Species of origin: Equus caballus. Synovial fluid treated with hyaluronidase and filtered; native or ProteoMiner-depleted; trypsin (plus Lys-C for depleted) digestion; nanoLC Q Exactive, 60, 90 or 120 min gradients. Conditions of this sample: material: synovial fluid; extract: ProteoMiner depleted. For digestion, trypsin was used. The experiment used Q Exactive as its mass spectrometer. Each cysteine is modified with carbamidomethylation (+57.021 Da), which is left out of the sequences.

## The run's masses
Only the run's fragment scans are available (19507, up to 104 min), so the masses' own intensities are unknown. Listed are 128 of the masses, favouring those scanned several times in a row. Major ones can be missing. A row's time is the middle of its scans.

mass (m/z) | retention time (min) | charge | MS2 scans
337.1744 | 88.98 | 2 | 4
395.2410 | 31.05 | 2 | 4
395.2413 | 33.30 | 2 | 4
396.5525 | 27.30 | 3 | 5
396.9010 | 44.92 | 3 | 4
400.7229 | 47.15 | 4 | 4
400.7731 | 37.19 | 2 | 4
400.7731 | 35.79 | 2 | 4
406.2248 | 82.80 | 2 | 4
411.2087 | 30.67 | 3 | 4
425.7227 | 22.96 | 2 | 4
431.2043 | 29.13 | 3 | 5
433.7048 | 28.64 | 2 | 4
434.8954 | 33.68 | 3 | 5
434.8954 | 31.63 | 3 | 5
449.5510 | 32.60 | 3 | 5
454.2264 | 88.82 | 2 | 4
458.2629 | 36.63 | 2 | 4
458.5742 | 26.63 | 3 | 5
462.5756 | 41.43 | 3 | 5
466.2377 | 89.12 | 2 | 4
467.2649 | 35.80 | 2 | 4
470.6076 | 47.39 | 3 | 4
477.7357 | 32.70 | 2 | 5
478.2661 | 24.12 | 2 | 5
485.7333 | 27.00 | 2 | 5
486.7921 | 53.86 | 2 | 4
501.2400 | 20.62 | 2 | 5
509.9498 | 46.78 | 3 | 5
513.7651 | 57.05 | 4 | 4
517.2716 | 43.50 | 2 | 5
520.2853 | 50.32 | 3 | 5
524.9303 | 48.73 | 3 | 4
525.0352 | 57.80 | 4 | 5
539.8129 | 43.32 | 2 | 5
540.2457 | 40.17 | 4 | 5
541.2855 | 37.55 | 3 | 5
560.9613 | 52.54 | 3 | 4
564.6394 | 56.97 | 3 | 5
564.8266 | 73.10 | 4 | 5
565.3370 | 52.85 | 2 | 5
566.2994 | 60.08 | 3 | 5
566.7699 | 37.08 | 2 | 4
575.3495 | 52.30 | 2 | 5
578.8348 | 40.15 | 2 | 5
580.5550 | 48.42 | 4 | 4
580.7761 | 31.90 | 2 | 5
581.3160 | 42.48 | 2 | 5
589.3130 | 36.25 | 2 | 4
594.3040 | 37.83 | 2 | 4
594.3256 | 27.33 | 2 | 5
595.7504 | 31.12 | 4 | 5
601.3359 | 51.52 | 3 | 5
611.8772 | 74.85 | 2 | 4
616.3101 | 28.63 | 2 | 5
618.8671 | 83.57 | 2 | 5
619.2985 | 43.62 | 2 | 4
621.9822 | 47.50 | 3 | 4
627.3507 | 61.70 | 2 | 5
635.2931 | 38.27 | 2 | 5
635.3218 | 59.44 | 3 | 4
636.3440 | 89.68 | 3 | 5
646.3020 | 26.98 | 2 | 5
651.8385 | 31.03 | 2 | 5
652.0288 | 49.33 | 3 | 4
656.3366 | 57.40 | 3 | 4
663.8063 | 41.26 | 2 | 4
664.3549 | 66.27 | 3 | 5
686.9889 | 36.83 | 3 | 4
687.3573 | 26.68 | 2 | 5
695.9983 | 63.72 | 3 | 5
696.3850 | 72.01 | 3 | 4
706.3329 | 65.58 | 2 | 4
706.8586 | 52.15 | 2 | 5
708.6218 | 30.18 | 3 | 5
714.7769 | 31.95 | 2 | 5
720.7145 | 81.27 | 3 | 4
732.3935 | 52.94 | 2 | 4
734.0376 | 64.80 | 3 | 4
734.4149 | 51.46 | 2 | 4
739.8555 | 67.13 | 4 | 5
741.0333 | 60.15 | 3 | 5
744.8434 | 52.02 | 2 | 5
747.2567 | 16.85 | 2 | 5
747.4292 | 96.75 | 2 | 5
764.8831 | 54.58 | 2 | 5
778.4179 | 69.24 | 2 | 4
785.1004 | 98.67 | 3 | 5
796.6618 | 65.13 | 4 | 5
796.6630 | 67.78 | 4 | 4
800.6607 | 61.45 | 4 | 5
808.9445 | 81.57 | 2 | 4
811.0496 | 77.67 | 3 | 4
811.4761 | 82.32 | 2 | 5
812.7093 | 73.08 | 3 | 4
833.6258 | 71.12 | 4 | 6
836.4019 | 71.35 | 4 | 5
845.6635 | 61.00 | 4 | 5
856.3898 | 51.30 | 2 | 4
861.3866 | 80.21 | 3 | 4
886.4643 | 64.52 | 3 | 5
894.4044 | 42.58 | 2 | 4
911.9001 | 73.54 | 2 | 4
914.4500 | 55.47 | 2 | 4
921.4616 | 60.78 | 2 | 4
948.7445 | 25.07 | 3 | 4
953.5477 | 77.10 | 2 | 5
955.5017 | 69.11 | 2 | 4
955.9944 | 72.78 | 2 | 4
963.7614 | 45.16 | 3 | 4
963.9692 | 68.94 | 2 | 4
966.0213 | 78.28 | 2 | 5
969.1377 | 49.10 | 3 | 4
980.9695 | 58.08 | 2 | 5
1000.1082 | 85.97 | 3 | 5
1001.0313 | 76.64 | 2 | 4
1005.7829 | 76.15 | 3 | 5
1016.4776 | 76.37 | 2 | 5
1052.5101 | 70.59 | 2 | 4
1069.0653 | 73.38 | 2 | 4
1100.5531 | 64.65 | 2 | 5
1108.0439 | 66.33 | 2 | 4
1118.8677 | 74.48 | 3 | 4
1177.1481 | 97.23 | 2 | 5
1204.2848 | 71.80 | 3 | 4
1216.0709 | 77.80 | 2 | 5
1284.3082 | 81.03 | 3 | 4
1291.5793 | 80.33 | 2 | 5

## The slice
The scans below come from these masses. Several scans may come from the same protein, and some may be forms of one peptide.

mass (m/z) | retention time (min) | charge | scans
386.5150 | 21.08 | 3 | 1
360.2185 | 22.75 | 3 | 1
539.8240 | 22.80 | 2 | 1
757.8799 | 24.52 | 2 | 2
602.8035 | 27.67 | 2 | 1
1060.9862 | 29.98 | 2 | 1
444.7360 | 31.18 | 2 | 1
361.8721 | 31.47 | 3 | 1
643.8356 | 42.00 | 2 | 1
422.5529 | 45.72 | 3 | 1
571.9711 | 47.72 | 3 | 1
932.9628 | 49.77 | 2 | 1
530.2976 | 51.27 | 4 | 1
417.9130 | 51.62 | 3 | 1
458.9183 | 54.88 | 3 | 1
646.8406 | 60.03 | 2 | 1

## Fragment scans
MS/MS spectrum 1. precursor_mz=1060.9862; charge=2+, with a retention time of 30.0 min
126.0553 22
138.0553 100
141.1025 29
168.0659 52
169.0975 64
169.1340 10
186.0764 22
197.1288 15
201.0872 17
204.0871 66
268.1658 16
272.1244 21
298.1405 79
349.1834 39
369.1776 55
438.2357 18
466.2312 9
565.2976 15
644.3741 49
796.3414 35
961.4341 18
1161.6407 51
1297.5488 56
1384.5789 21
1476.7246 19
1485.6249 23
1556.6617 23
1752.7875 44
What it could be:
1. PAEAPVATSPTSTDSTSGDSSR: 0.90
From: UV excision repair protein RAD23 (A0A9L0RPI3)
Fragment matches:
ion	m/z
y3 +SSR	349.1834
y8	796.3414
y13	1297.5488
y14 +S	1384.5789
y15 +T	1485.6249
y16 +A	1556.6617
y18 +PV	1752.7875
b2 +PA	169.0975
b3 +E	298.1405
b4 +A	369.1776
b5 +P	466.2312
b6 +V	565.2976
a2	141.1025
a5	438.2357
internal PV-CO	169.1340
internal PV	197.1288
internal AE	201.0872
internal APV	268.1658
internal AEA	272.1244

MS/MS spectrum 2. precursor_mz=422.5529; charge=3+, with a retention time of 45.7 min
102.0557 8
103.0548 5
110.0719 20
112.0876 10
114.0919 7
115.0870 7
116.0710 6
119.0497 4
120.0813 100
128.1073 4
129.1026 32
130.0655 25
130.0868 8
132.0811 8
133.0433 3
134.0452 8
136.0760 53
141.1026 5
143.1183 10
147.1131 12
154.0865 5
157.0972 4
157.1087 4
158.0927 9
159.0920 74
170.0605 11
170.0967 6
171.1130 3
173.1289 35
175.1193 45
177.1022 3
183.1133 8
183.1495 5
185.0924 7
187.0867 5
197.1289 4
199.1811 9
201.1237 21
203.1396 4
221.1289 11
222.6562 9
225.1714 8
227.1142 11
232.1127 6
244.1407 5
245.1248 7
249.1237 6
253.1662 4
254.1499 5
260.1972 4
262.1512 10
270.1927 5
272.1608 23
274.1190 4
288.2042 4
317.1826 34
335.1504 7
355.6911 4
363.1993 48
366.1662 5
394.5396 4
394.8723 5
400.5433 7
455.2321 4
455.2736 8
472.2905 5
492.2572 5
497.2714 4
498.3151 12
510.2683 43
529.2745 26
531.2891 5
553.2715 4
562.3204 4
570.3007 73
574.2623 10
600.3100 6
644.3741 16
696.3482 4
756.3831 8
What it could be:
1. RLAGGDWFTSR: 0.99
From: Protein phosphatase 2 scaffold subunit Aalpha (PPP2R1A, A0A9L0RXT9)
Fragment matches:
ion	m/z
y1 +R	175.1193
y2 +S	262.1512
y3 +T	363.1993
y4 +F	510.2683
y5 +W	696.3482
b2 +RL	270.1927
b5 +AGG	455.2736
b6 +D	570.3007
b7 +W	756.3831
y1-H2O	157.1087
y1-NH3	158.0927
y2-H2O	244.1407
y2-NH3	245.1248
y4-H2O	492.2572
b2-NH3	253.1662
b6-NH3	553.2715
internal FT-CO	221.1289
internal FT	249.1237
immonium R-NH3	112.0876
immonium F	120.0813
immonium W	159.0920

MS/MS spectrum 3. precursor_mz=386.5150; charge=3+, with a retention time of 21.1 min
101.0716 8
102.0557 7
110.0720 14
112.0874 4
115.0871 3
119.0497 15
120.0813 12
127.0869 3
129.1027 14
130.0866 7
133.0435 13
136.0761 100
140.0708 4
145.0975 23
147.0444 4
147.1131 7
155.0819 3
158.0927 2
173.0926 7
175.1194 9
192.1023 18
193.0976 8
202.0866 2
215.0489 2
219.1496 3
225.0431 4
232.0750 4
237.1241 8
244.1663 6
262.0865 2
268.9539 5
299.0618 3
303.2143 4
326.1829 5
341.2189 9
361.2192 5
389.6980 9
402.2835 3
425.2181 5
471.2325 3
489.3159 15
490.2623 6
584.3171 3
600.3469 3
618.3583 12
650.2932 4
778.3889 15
What it could be:
1. DTYCDLKSR: 0.75
From: Protein artemis (DCLRE1C, F6YZF5), if the peptide is right
Fragment matches:
ion	m/z
y1 +R	175.1194
y5	618.3583
y6 +C	778.3889
y6++	389.6980
y7++ +Y	471.2325
y1-NH3	158.0927
y5-H2O	600.3469
immonium R-NH3	112.0874
immonium C(cam)	133.0435
immonium Y	136.0761

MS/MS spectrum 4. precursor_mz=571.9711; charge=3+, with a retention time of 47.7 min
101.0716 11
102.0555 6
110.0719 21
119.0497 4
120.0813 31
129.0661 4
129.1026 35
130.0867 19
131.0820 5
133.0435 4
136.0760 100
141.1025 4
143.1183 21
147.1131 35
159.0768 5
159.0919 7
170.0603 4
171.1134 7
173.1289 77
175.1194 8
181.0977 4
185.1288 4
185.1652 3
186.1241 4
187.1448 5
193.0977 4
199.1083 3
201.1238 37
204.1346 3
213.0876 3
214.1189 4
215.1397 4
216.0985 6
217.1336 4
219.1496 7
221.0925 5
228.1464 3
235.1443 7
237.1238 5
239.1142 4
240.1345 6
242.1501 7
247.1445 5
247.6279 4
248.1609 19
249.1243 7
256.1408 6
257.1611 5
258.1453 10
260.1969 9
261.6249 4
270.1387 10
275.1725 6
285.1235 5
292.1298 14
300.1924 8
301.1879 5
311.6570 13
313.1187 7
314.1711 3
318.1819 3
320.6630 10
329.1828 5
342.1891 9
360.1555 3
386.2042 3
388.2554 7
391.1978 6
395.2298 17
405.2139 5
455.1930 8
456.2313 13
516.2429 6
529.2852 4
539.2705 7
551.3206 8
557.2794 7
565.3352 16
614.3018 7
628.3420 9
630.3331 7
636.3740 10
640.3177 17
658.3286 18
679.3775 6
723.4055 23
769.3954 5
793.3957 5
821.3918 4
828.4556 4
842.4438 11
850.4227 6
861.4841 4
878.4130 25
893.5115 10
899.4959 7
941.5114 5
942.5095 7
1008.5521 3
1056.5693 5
What it could be:
1. RANNTTYGLSAGIFTK: 0.99
From: a variant or close relative of Aldehyde dehydrogenase 1A1 (ALDH1A1, P15437)
Fragment matches:
ion	m/z
y1 +K	147.1131
y2 +T	248.1609
y3 +F	395.2298
y5 +GI	565.3352
y6 +A	636.3740
y7 +S	723.4055
y9 +GL	893.5115
y10 +Y	1056.5693
b2 +RA	228.1464
b3 +N	342.1891
b4 +N	456.2313
b5 +T	557.2794
b6 +T	658.3286
b7 +Y	821.3918
b8 +G	878.4130
y1-H2O	129.1026
y1-NH3	130.0867
b5-H2O	539.2705
b5-H2O++	270.1387
b6-H2O	640.3177
b6-H2O++	320.6630
a5	529.2852
a6	630.3331
a7	793.3957
a8	850.4227
internal AG-CO	101.0716
internal AG	129.0661
internal SA-CO	131.0820
internal GL-CO	143.1183
internal SA	159.0768
internal GL	171.1134
internal LS-CO	173.1289
internal YG-CO	193.0977
internal LS	201.1238
internal NT	216.0985
internal YG	221.0925
internal GLS-H2O	240.1345
internal AGI	242.1501
internal FT	249.1243
internal GLS	258.1453
internal GIF	318.1819
internal GLSA	329.1828
immonium F	120.0813
immonium Y	136.0760

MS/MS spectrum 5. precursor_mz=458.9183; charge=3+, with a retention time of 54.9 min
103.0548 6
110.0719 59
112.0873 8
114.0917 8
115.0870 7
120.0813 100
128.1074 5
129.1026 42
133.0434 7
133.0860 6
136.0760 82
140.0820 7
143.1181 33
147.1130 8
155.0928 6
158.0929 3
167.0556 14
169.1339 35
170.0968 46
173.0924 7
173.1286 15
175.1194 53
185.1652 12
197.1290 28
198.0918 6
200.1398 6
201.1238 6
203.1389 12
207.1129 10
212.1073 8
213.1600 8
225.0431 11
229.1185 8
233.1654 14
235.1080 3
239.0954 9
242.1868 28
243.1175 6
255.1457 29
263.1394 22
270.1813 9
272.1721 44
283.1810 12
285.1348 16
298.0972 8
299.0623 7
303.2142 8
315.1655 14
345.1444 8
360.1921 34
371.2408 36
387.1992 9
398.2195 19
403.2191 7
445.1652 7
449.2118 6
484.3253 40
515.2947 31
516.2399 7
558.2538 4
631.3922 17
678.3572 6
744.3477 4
What it could be:
1. LFHCVSFIVPR: 0.99
From: Alpha-2-macroglobulin (A2M, F6RI47)
Fragment matches:
ion	m/z
y1 +R	175.1194
y2 +P	272.1721
y3 +V	371.2408
y4 +I	484.3253
y5 +F	631.3922
b3 +LFH	398.2195
b4 +C	558.2538
b6 +VS	744.3477
y1-NH3	158.0929
y2-NH3	255.1457
a2	233.1654
internal FHC	445.1652
immonium H	110.0719
immonium R-NH3	112.0873
immonium F	120.0813
immonium C(cam)	133.0434

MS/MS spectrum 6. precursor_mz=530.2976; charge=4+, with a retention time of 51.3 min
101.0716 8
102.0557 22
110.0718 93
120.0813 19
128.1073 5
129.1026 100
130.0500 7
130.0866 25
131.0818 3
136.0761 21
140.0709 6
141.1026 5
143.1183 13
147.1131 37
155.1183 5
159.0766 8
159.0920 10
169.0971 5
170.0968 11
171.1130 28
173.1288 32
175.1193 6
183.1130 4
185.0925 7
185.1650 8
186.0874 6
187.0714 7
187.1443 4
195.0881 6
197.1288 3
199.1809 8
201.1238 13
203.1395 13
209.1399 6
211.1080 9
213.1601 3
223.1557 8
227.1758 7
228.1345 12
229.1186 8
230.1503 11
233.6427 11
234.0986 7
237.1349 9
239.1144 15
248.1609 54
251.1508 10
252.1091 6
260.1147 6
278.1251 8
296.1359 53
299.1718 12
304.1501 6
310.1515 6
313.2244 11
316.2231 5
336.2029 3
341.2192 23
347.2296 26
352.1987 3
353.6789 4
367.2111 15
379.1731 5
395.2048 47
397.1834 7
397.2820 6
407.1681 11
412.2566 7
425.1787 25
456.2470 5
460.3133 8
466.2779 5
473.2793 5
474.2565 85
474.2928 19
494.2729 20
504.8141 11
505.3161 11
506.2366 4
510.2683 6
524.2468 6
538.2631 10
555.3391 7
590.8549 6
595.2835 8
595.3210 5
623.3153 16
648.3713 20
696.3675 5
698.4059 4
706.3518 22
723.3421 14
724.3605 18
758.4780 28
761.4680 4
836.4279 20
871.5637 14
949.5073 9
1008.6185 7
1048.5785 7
What it could be:
1. GTHVVETVDATHIGQLIVTK: 0.99
From: Coagulation factor XIII A chain (F13A1, F6UZI2)
Fragment matches:
ion	m/z
y1 +K	147.1131
y2 +T	248.1609
y3 +V	347.2296
y4 +I	460.3133
y7 +GQL	758.4780
y8 +I	871.5637
y9 +H	1008.6185
y9++	504.8141
y10++ +T	555.3391
y11++ +A	590.8549
y12++ +D	648.3713
b2 +GT	159.0766
b3 +H	296.1359
b4 +V	395.2048
b5 +V	494.2729
b6 +E	623.3153
b7 +T	724.3605
y1-H2O	129.1026
y1-NH3	130.0866
y2-H2O	230.1503
b3-H2O	278.1251
b7-H2O	706.3518
b7-H2O++	353.6789
a2	131.0818
a4	367.2111
a5	466.2779
a6	595.3210
a7	696.3675
internal IGQ	299.1718
internal ATH	310.1515
internal HVV	336.2029
internal THI	352.1987
internal IGQL	412.2566
internal DATH	425.1787
immonium Q	101.0716
immonium E	102.0557
immonium H	110.0718
y9++ iso1	505.3161

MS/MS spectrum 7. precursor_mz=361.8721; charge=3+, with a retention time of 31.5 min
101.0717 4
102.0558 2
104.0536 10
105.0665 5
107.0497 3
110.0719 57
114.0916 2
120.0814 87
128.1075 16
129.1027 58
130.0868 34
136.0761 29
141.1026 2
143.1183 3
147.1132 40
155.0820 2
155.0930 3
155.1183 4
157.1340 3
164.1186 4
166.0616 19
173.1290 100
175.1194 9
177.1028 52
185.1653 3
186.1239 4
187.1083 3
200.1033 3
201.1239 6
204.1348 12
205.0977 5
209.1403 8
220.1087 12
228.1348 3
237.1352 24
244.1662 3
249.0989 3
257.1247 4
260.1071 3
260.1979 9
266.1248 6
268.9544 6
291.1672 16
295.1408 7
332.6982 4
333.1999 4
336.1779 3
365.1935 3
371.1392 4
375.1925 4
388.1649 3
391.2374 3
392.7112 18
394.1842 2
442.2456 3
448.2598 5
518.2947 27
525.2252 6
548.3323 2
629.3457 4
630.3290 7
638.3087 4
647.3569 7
What it could be:
1. SIVHQAGMLK: 0.99
From: Arp2/3 complex 34 kDa subunit (ARPC2, F7APR4)
Fragment matches:
ion	m/z
y1 +K	147.1132
y2 +L	260.1979
y3 +M	391.2374
y4 +G	448.2598
y6 +QA	647.3569
y7++ +H	392.7112
y8++ +V	442.2456
b2 +SI	201.1239
y1-H2O	129.1027
y1-NH3	130.0868
y6-NH3	630.3290
a2	173.1290
internal QAG	257.1247
internal AGM	260.1071
internal VHQ	365.1935
internal QAGM	388.1649
internal HQAG	394.1842
immonium Q	101.0717
immonium M	104.0536
immonium H	110.0719

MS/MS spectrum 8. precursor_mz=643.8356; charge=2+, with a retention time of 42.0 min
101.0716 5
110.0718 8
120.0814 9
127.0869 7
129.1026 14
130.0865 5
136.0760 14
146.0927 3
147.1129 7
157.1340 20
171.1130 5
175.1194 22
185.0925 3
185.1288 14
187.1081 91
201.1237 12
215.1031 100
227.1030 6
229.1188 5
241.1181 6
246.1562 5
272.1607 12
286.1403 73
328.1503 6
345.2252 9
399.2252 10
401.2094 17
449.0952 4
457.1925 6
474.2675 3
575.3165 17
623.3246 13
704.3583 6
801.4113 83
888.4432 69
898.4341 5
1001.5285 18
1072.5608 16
What it could be:
1. DVALSPETEVAR: 0.99
From: Microtubule-associated protein (MAP4, A0A3Q2LJQ0)
Fragment matches:
ion	m/z
y1 +R	175.1194
y2 +A	246.1562
y3 +V	345.2252
y4 +E	474.2675
y5 +T	575.3165
y6 +E	704.3583
y7 +P	801.4113
y7++	401.2094
y8 +S	888.4432
y9 +L	1001.5285
y10 +A	1072.5608
b2 +DV	215.1031
b3 +A	286.1403
b4 +L	399.2252
a2	187.1081
internal AL-CO	157.1340
internal VA	171.1130
internal SP	185.0925
internal AL	185.1288
internal LS	201.1237
internal PE	227.1030
internal EV	229.1188
internal ALS	272.1607
internal PET	328.1503
internal PETE	457.1925

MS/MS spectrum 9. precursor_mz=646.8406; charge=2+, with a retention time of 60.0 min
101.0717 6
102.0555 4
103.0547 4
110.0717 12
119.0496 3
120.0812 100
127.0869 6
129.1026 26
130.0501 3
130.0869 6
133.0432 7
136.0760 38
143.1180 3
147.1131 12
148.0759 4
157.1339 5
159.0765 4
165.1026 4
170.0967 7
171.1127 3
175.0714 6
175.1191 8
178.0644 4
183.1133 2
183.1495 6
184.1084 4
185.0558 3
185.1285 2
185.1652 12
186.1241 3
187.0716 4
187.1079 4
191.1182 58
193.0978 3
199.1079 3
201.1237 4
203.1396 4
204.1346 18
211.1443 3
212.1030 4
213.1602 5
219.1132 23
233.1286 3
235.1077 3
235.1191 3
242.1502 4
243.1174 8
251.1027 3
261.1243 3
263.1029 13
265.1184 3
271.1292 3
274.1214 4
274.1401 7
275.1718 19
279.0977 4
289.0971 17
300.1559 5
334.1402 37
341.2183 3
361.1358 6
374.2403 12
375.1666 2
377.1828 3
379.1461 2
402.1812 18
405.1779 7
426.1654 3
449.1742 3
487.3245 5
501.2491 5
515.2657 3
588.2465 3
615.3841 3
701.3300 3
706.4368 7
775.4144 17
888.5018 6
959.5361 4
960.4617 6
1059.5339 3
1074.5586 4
What it could be:
1. AFDAICQLVAGK: 0.99
From: Tubulin polymerization-promoting protein family member 3 (TPPP3, A0A9L0T629)
Fragment matches:
ion	m/z
y1 +K	147.1131
y2 +G	204.1346
y3 +A	275.1718
y4 +V	374.2403
y5 +L	487.3245
y6 +Q	615.3841
y7 +C	775.4144
y8 +I	888.5018
y9 +A	959.5361
y10 +D	1074.5586
b2 +AF	219.1132
b3 +D	334.1402
b4 +A	405.1779
y1-H2O	129.1026
y1-NH3	130.0869
y2-H2O	186.1241
y2-NH3	187.1079
a2	191.1182
a4	377.1828
internal VA-CO	143.1180
internal AI-CO	157.1339
internal DA-CO	159.0765
internal VA	171.1127
internal AI	185.1285
internal LV-CO	185.1652
internal DA	187.0716
internal LV	213.1602
internal FD-CO	235.1077
internal QL	242.1502
internal FD	263.1029
internal IC	274.1214
internal CQ	289.0971
internal DAI	300.1559
internal QLV	341.2183
internal ICQ	402.1812
internal CQLV	501.2491
internal ICQL	515.2657
immonium Q	101.0717
immonium F	120.0812
immonium C(cam)	133.0432

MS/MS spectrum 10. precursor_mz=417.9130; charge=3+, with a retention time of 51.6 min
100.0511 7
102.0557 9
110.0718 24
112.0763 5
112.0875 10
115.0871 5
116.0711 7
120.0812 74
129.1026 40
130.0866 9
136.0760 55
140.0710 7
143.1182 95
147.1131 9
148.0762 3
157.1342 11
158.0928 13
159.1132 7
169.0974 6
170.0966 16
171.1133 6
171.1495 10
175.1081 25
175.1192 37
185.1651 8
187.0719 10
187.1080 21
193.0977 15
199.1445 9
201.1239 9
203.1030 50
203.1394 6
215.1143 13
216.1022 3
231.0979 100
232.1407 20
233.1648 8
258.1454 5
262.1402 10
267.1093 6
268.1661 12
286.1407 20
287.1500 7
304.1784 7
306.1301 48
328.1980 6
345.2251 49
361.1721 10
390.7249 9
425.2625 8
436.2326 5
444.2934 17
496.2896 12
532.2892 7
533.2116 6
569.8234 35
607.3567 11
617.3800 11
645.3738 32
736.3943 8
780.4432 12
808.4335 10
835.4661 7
What it could be:
1. LFRVEYVIGR: 0.99
From: Coagulation factor XIII A chain (F13A1, F6UZI2)
Fragment matches:
ion	m/z
y1 +R	175.1192
y2 +G	232.1407
y3 +I	345.2251
y4 +V	444.2934
y5 +Y	607.3567
y5++	304.1784
y6 +E	736.3943
y7 +V	835.4661
y8++ +R	496.2896
y9++ +F	569.8234
b5	645.3738
b6 +Y	808.4335
y1-NH3	158.0928
y2-NH3	215.1143
y3-NH3	328.1980
a2	233.1648
a5	617.3800
a6	780.4432
internal FRVE	532.2892
immonium E	102.0557
immonium R-NH3	112.0875
immonium F	120.0812
immonium Y	136.0760

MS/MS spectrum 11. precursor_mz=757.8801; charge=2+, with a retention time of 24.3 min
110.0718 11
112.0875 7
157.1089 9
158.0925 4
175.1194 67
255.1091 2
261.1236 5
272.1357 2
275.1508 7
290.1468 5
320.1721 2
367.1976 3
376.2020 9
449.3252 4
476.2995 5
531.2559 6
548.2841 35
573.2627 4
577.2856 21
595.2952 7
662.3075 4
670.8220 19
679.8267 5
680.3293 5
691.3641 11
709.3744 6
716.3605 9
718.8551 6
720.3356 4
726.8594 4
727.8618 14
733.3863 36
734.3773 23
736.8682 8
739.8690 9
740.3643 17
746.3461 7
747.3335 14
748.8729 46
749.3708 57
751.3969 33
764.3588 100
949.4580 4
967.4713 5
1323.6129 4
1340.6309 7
What it could be:
1. RYIDTDPAHRDR: 0.99
From: Gelsolin (GSN, Q28372)
Fragment matches:
ion	m/z
y1 +R	175.1194
y2 +D	290.1468
y6	751.3969
y6++	376.2020
y8 +TD	967.4713
y11++ +YID	679.8267
b2 +RY	320.1721
b4 +ID	548.2841
b6 +TD	764.3588
b11	1340.6309
b11++	670.8220
y1-H2O	157.1089
y1-NH3	158.0925
y2-H2O	272.1357
y6-H2O	733.3863
y6-NH3	734.3773
y6-H2O++	367.1976
y8-H2O	949.4580
b4-NH3	531.2559
b6-H2O	746.3461
b6-NH3	747.3335
b11-NH3	1323.6129
b11-NH3++	662.3075
precursor-H2O++	748.8729
precursor-NH3++	749.3708
internal PAHRD	577.2856
immonium H	110.0718
immonium R-NH3	112.0875
y11++ iso1	680.3293

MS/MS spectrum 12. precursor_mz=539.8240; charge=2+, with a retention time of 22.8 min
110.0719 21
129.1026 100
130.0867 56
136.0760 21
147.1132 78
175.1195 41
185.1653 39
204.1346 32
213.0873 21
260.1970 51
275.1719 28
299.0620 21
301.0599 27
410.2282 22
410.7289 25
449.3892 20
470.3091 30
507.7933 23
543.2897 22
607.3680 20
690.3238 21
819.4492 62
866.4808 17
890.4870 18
What it could be:
1. IVTRHPDLK: 0.99
From: Calpain small subunit 1 (CAPNS1, A0A3Q2KXP3)
Fragment matches:
ion	m/z
y1 +K	147.1132
y2 +L	260.1970
y7	866.4808
b4	470.3091
b5 +H	607.3680
b7 +PD	819.4492
b7++	410.2282
y1-H2O	129.1026
y1-NH3	130.0867
a2	185.1653
internal PD	213.0873
immonium H	110.0719

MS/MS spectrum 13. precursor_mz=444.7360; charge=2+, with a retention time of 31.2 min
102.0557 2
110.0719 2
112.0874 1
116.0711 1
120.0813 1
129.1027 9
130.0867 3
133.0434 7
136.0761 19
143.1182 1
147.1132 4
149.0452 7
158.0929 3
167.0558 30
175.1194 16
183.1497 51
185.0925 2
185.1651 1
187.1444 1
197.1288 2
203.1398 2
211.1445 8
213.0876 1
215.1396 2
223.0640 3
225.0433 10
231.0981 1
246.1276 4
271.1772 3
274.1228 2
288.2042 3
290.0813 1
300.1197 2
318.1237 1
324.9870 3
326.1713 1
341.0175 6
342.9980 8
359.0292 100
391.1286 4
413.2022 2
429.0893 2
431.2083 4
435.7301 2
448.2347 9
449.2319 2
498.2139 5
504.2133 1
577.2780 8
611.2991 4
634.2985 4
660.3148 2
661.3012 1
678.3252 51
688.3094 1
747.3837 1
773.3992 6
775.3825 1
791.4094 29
What it could be:
1. PLTECIR: 0.90
From: Adenosine kinase (A0A9R1SKR4)
Fragment matches:
ion	m/z
y1 +R	175.1194
y2 +I	288.2042
y3 +C	448.2347
y4 +E	577.2780
y5 +T	678.3252
y6 +L	791.4094
b2 +PL	211.1445
y1-NH3	158.0929
y2-NH3	271.1772
y3-NH3	431.2083
y5-H2O	660.3148
y5-NH3	661.3012
y6-H2O	773.3992
a2	183.1497
precursor-H2O++	435.7301
internal LT-CO	187.1444
internal LT-H2O	197.1288
internal TE-H2O	213.0876
internal LT	215.1396
internal TE	231.0981
internal CI-CO	246.1276
internal CI	274.1228
internal EC	290.0813
internal TEC	391.1286
internal LTEC	504.2133
immonium E	102.0557
immonium R-NH3	112.0874
immonium C(cam)	133.0434

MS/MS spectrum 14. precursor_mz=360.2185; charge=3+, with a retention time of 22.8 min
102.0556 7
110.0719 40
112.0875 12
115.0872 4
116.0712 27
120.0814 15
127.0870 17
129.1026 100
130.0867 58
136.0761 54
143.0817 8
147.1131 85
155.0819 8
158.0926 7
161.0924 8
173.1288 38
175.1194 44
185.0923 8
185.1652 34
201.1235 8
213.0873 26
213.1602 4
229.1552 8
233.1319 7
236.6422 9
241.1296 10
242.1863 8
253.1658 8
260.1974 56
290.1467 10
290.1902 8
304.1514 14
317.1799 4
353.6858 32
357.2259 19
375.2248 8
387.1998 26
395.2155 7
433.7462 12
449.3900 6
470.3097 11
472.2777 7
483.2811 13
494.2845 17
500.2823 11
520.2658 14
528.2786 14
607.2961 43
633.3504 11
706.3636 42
Same neutral mass as scan 12, at another charge and at about the same time. Recurring here: scan 12's b4, y1 and y2.
What it could be:
1. IVTRHPDLK: 0.99
From: Calpain small subunit 1 (CAPNS1, A0A3Q2KXP3)
Fragment matches:
ion	m/z
y1 +K	147.1131
y2 +L	260.1974
y3 +D	375.2248
y4 +P	472.2777
y4++	236.6422
y7++ +TRH	433.7462
y8++ +V	483.2811
b2 +IV	213.1602
b4 +TR	470.3097
y1-H2O	129.1026
y1-NH3	130.0867
y2-H2O	242.1863
a2	185.1652
internal VTR	357.2259
internal TRH	395.2155
internal VTRH	494.2845
immonium H	110.0719
immonium R-NH3	112.0875

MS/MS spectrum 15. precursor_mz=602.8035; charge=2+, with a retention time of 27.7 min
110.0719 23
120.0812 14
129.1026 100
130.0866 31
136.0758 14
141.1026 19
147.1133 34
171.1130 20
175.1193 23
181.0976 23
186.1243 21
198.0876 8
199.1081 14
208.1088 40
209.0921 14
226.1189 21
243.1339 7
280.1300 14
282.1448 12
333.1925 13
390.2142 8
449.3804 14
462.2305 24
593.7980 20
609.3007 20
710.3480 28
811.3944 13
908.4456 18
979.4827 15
What it could be:
1. QPAPTTFGGSNK: 0.99
From: Microtubule-associated protein (MAP4, A0A3Q2LJQ0)
Fragment matches:
ion	m/z
y1 +K	147.1133
y5	462.2305
y6 +F	609.3007
y7 +T	710.3480
y8 +T	811.3944
y9 +P	908.4456
y10 +A	979.4827
b2 +QP	226.1189
y1-H2O	129.1026
y1-NH3	130.0866
b2-H2O	208.1088
b2-NH3	209.0921
b3-NH3	280.1300
precursor-H2O++	593.7980
internal PT-CO	171.1130
internal PT-H2O	181.0976
internal PT	199.1081
immonium F	120.0812

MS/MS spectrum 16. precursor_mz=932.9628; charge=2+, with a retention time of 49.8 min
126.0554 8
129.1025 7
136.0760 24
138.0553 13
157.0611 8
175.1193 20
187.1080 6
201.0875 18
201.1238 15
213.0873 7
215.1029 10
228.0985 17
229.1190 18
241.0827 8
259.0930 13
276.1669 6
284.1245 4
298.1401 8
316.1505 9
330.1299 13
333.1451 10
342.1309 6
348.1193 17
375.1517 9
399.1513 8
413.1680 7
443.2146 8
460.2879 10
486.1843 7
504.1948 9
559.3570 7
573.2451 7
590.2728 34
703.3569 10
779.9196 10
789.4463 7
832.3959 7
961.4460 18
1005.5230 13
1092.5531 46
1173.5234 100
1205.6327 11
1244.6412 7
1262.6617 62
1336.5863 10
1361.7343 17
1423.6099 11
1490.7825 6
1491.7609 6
What it could be:
1. SSAEEVGLSSETEVALTR: 0.99
From: Microtubule-associated protein (MAP4, A0A3Q2LJQ0)
Fragment matches:
ion	m/z
y1 +R	175.1193
y2 +T	276.1669
y4 +AL	460.2879
y5 +V	559.3570
y7 +TE	789.4463
y9 +SE	1005.5230
y10 +S	1092.5531
y11 +L	1205.6327
y12 +G	1262.6617
y13 +V	1361.7343
y14 +E	1490.7825
b4	375.1517
b5 +E	504.1948
y12-H2O	1244.6412
b2-H2O	157.0611
b3-H2O	228.0985
b5-H2O	486.1843
internal AEE	330.1299

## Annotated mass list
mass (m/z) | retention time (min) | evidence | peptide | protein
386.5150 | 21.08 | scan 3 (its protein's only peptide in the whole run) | DTYCDLKSR (uncertain) | DCLRE1C, if the peptide is right (rests on one peptide)
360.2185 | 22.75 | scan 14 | IVTRHPDLK | CAPNS1
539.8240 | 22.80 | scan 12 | IVTRHPDLK | CAPNS1
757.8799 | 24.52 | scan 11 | RYIDTDPAHRDR | GSN
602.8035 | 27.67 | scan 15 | QPAPTTFGGSNK | MAP4
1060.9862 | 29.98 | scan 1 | PAEAPVATSPTSTDSTSGDSSR | UV excision repair protein RAD23 (A0A9L0RPI3)
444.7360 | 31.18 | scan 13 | PLTECIR | Adenosine kinase (A0A9R1SKR4)
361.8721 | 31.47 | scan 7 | SIVHQAGMLK | ARPC2
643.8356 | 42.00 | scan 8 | DVALSPETEVAR | MAP4
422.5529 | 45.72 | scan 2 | RLAGGDWFTSR | PPP2R1A
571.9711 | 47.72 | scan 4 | RANNTTYGLSAGIFTK | a variant or close relative of ALDH1A1
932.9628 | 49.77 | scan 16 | SSAEEVGLSSETEVALTR | MAP4
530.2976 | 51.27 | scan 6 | GTHVVETVDATHIGQLIVTK | F13A1
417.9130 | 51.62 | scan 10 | LFRVEYVIGR | F13A1
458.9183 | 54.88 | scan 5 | LFHCVSFIVPR | A2M
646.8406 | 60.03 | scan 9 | AFDAICQLVAGK | TPPP3

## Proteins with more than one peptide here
- Scans 6 and 10: 2 peptides of Coagulation factor XIII A chain (F13A1, F6UZI2). These scans cover residues 99-108 and 449-468 of its 732 residues.
- Scans 8, 15 and 16: 3 peptides of Microtubule-associated protein (MAP4, A0A3Q2LJQ0). These scans cover residues 403-420, 477-488 and 1795-1806 of its 2221 residues.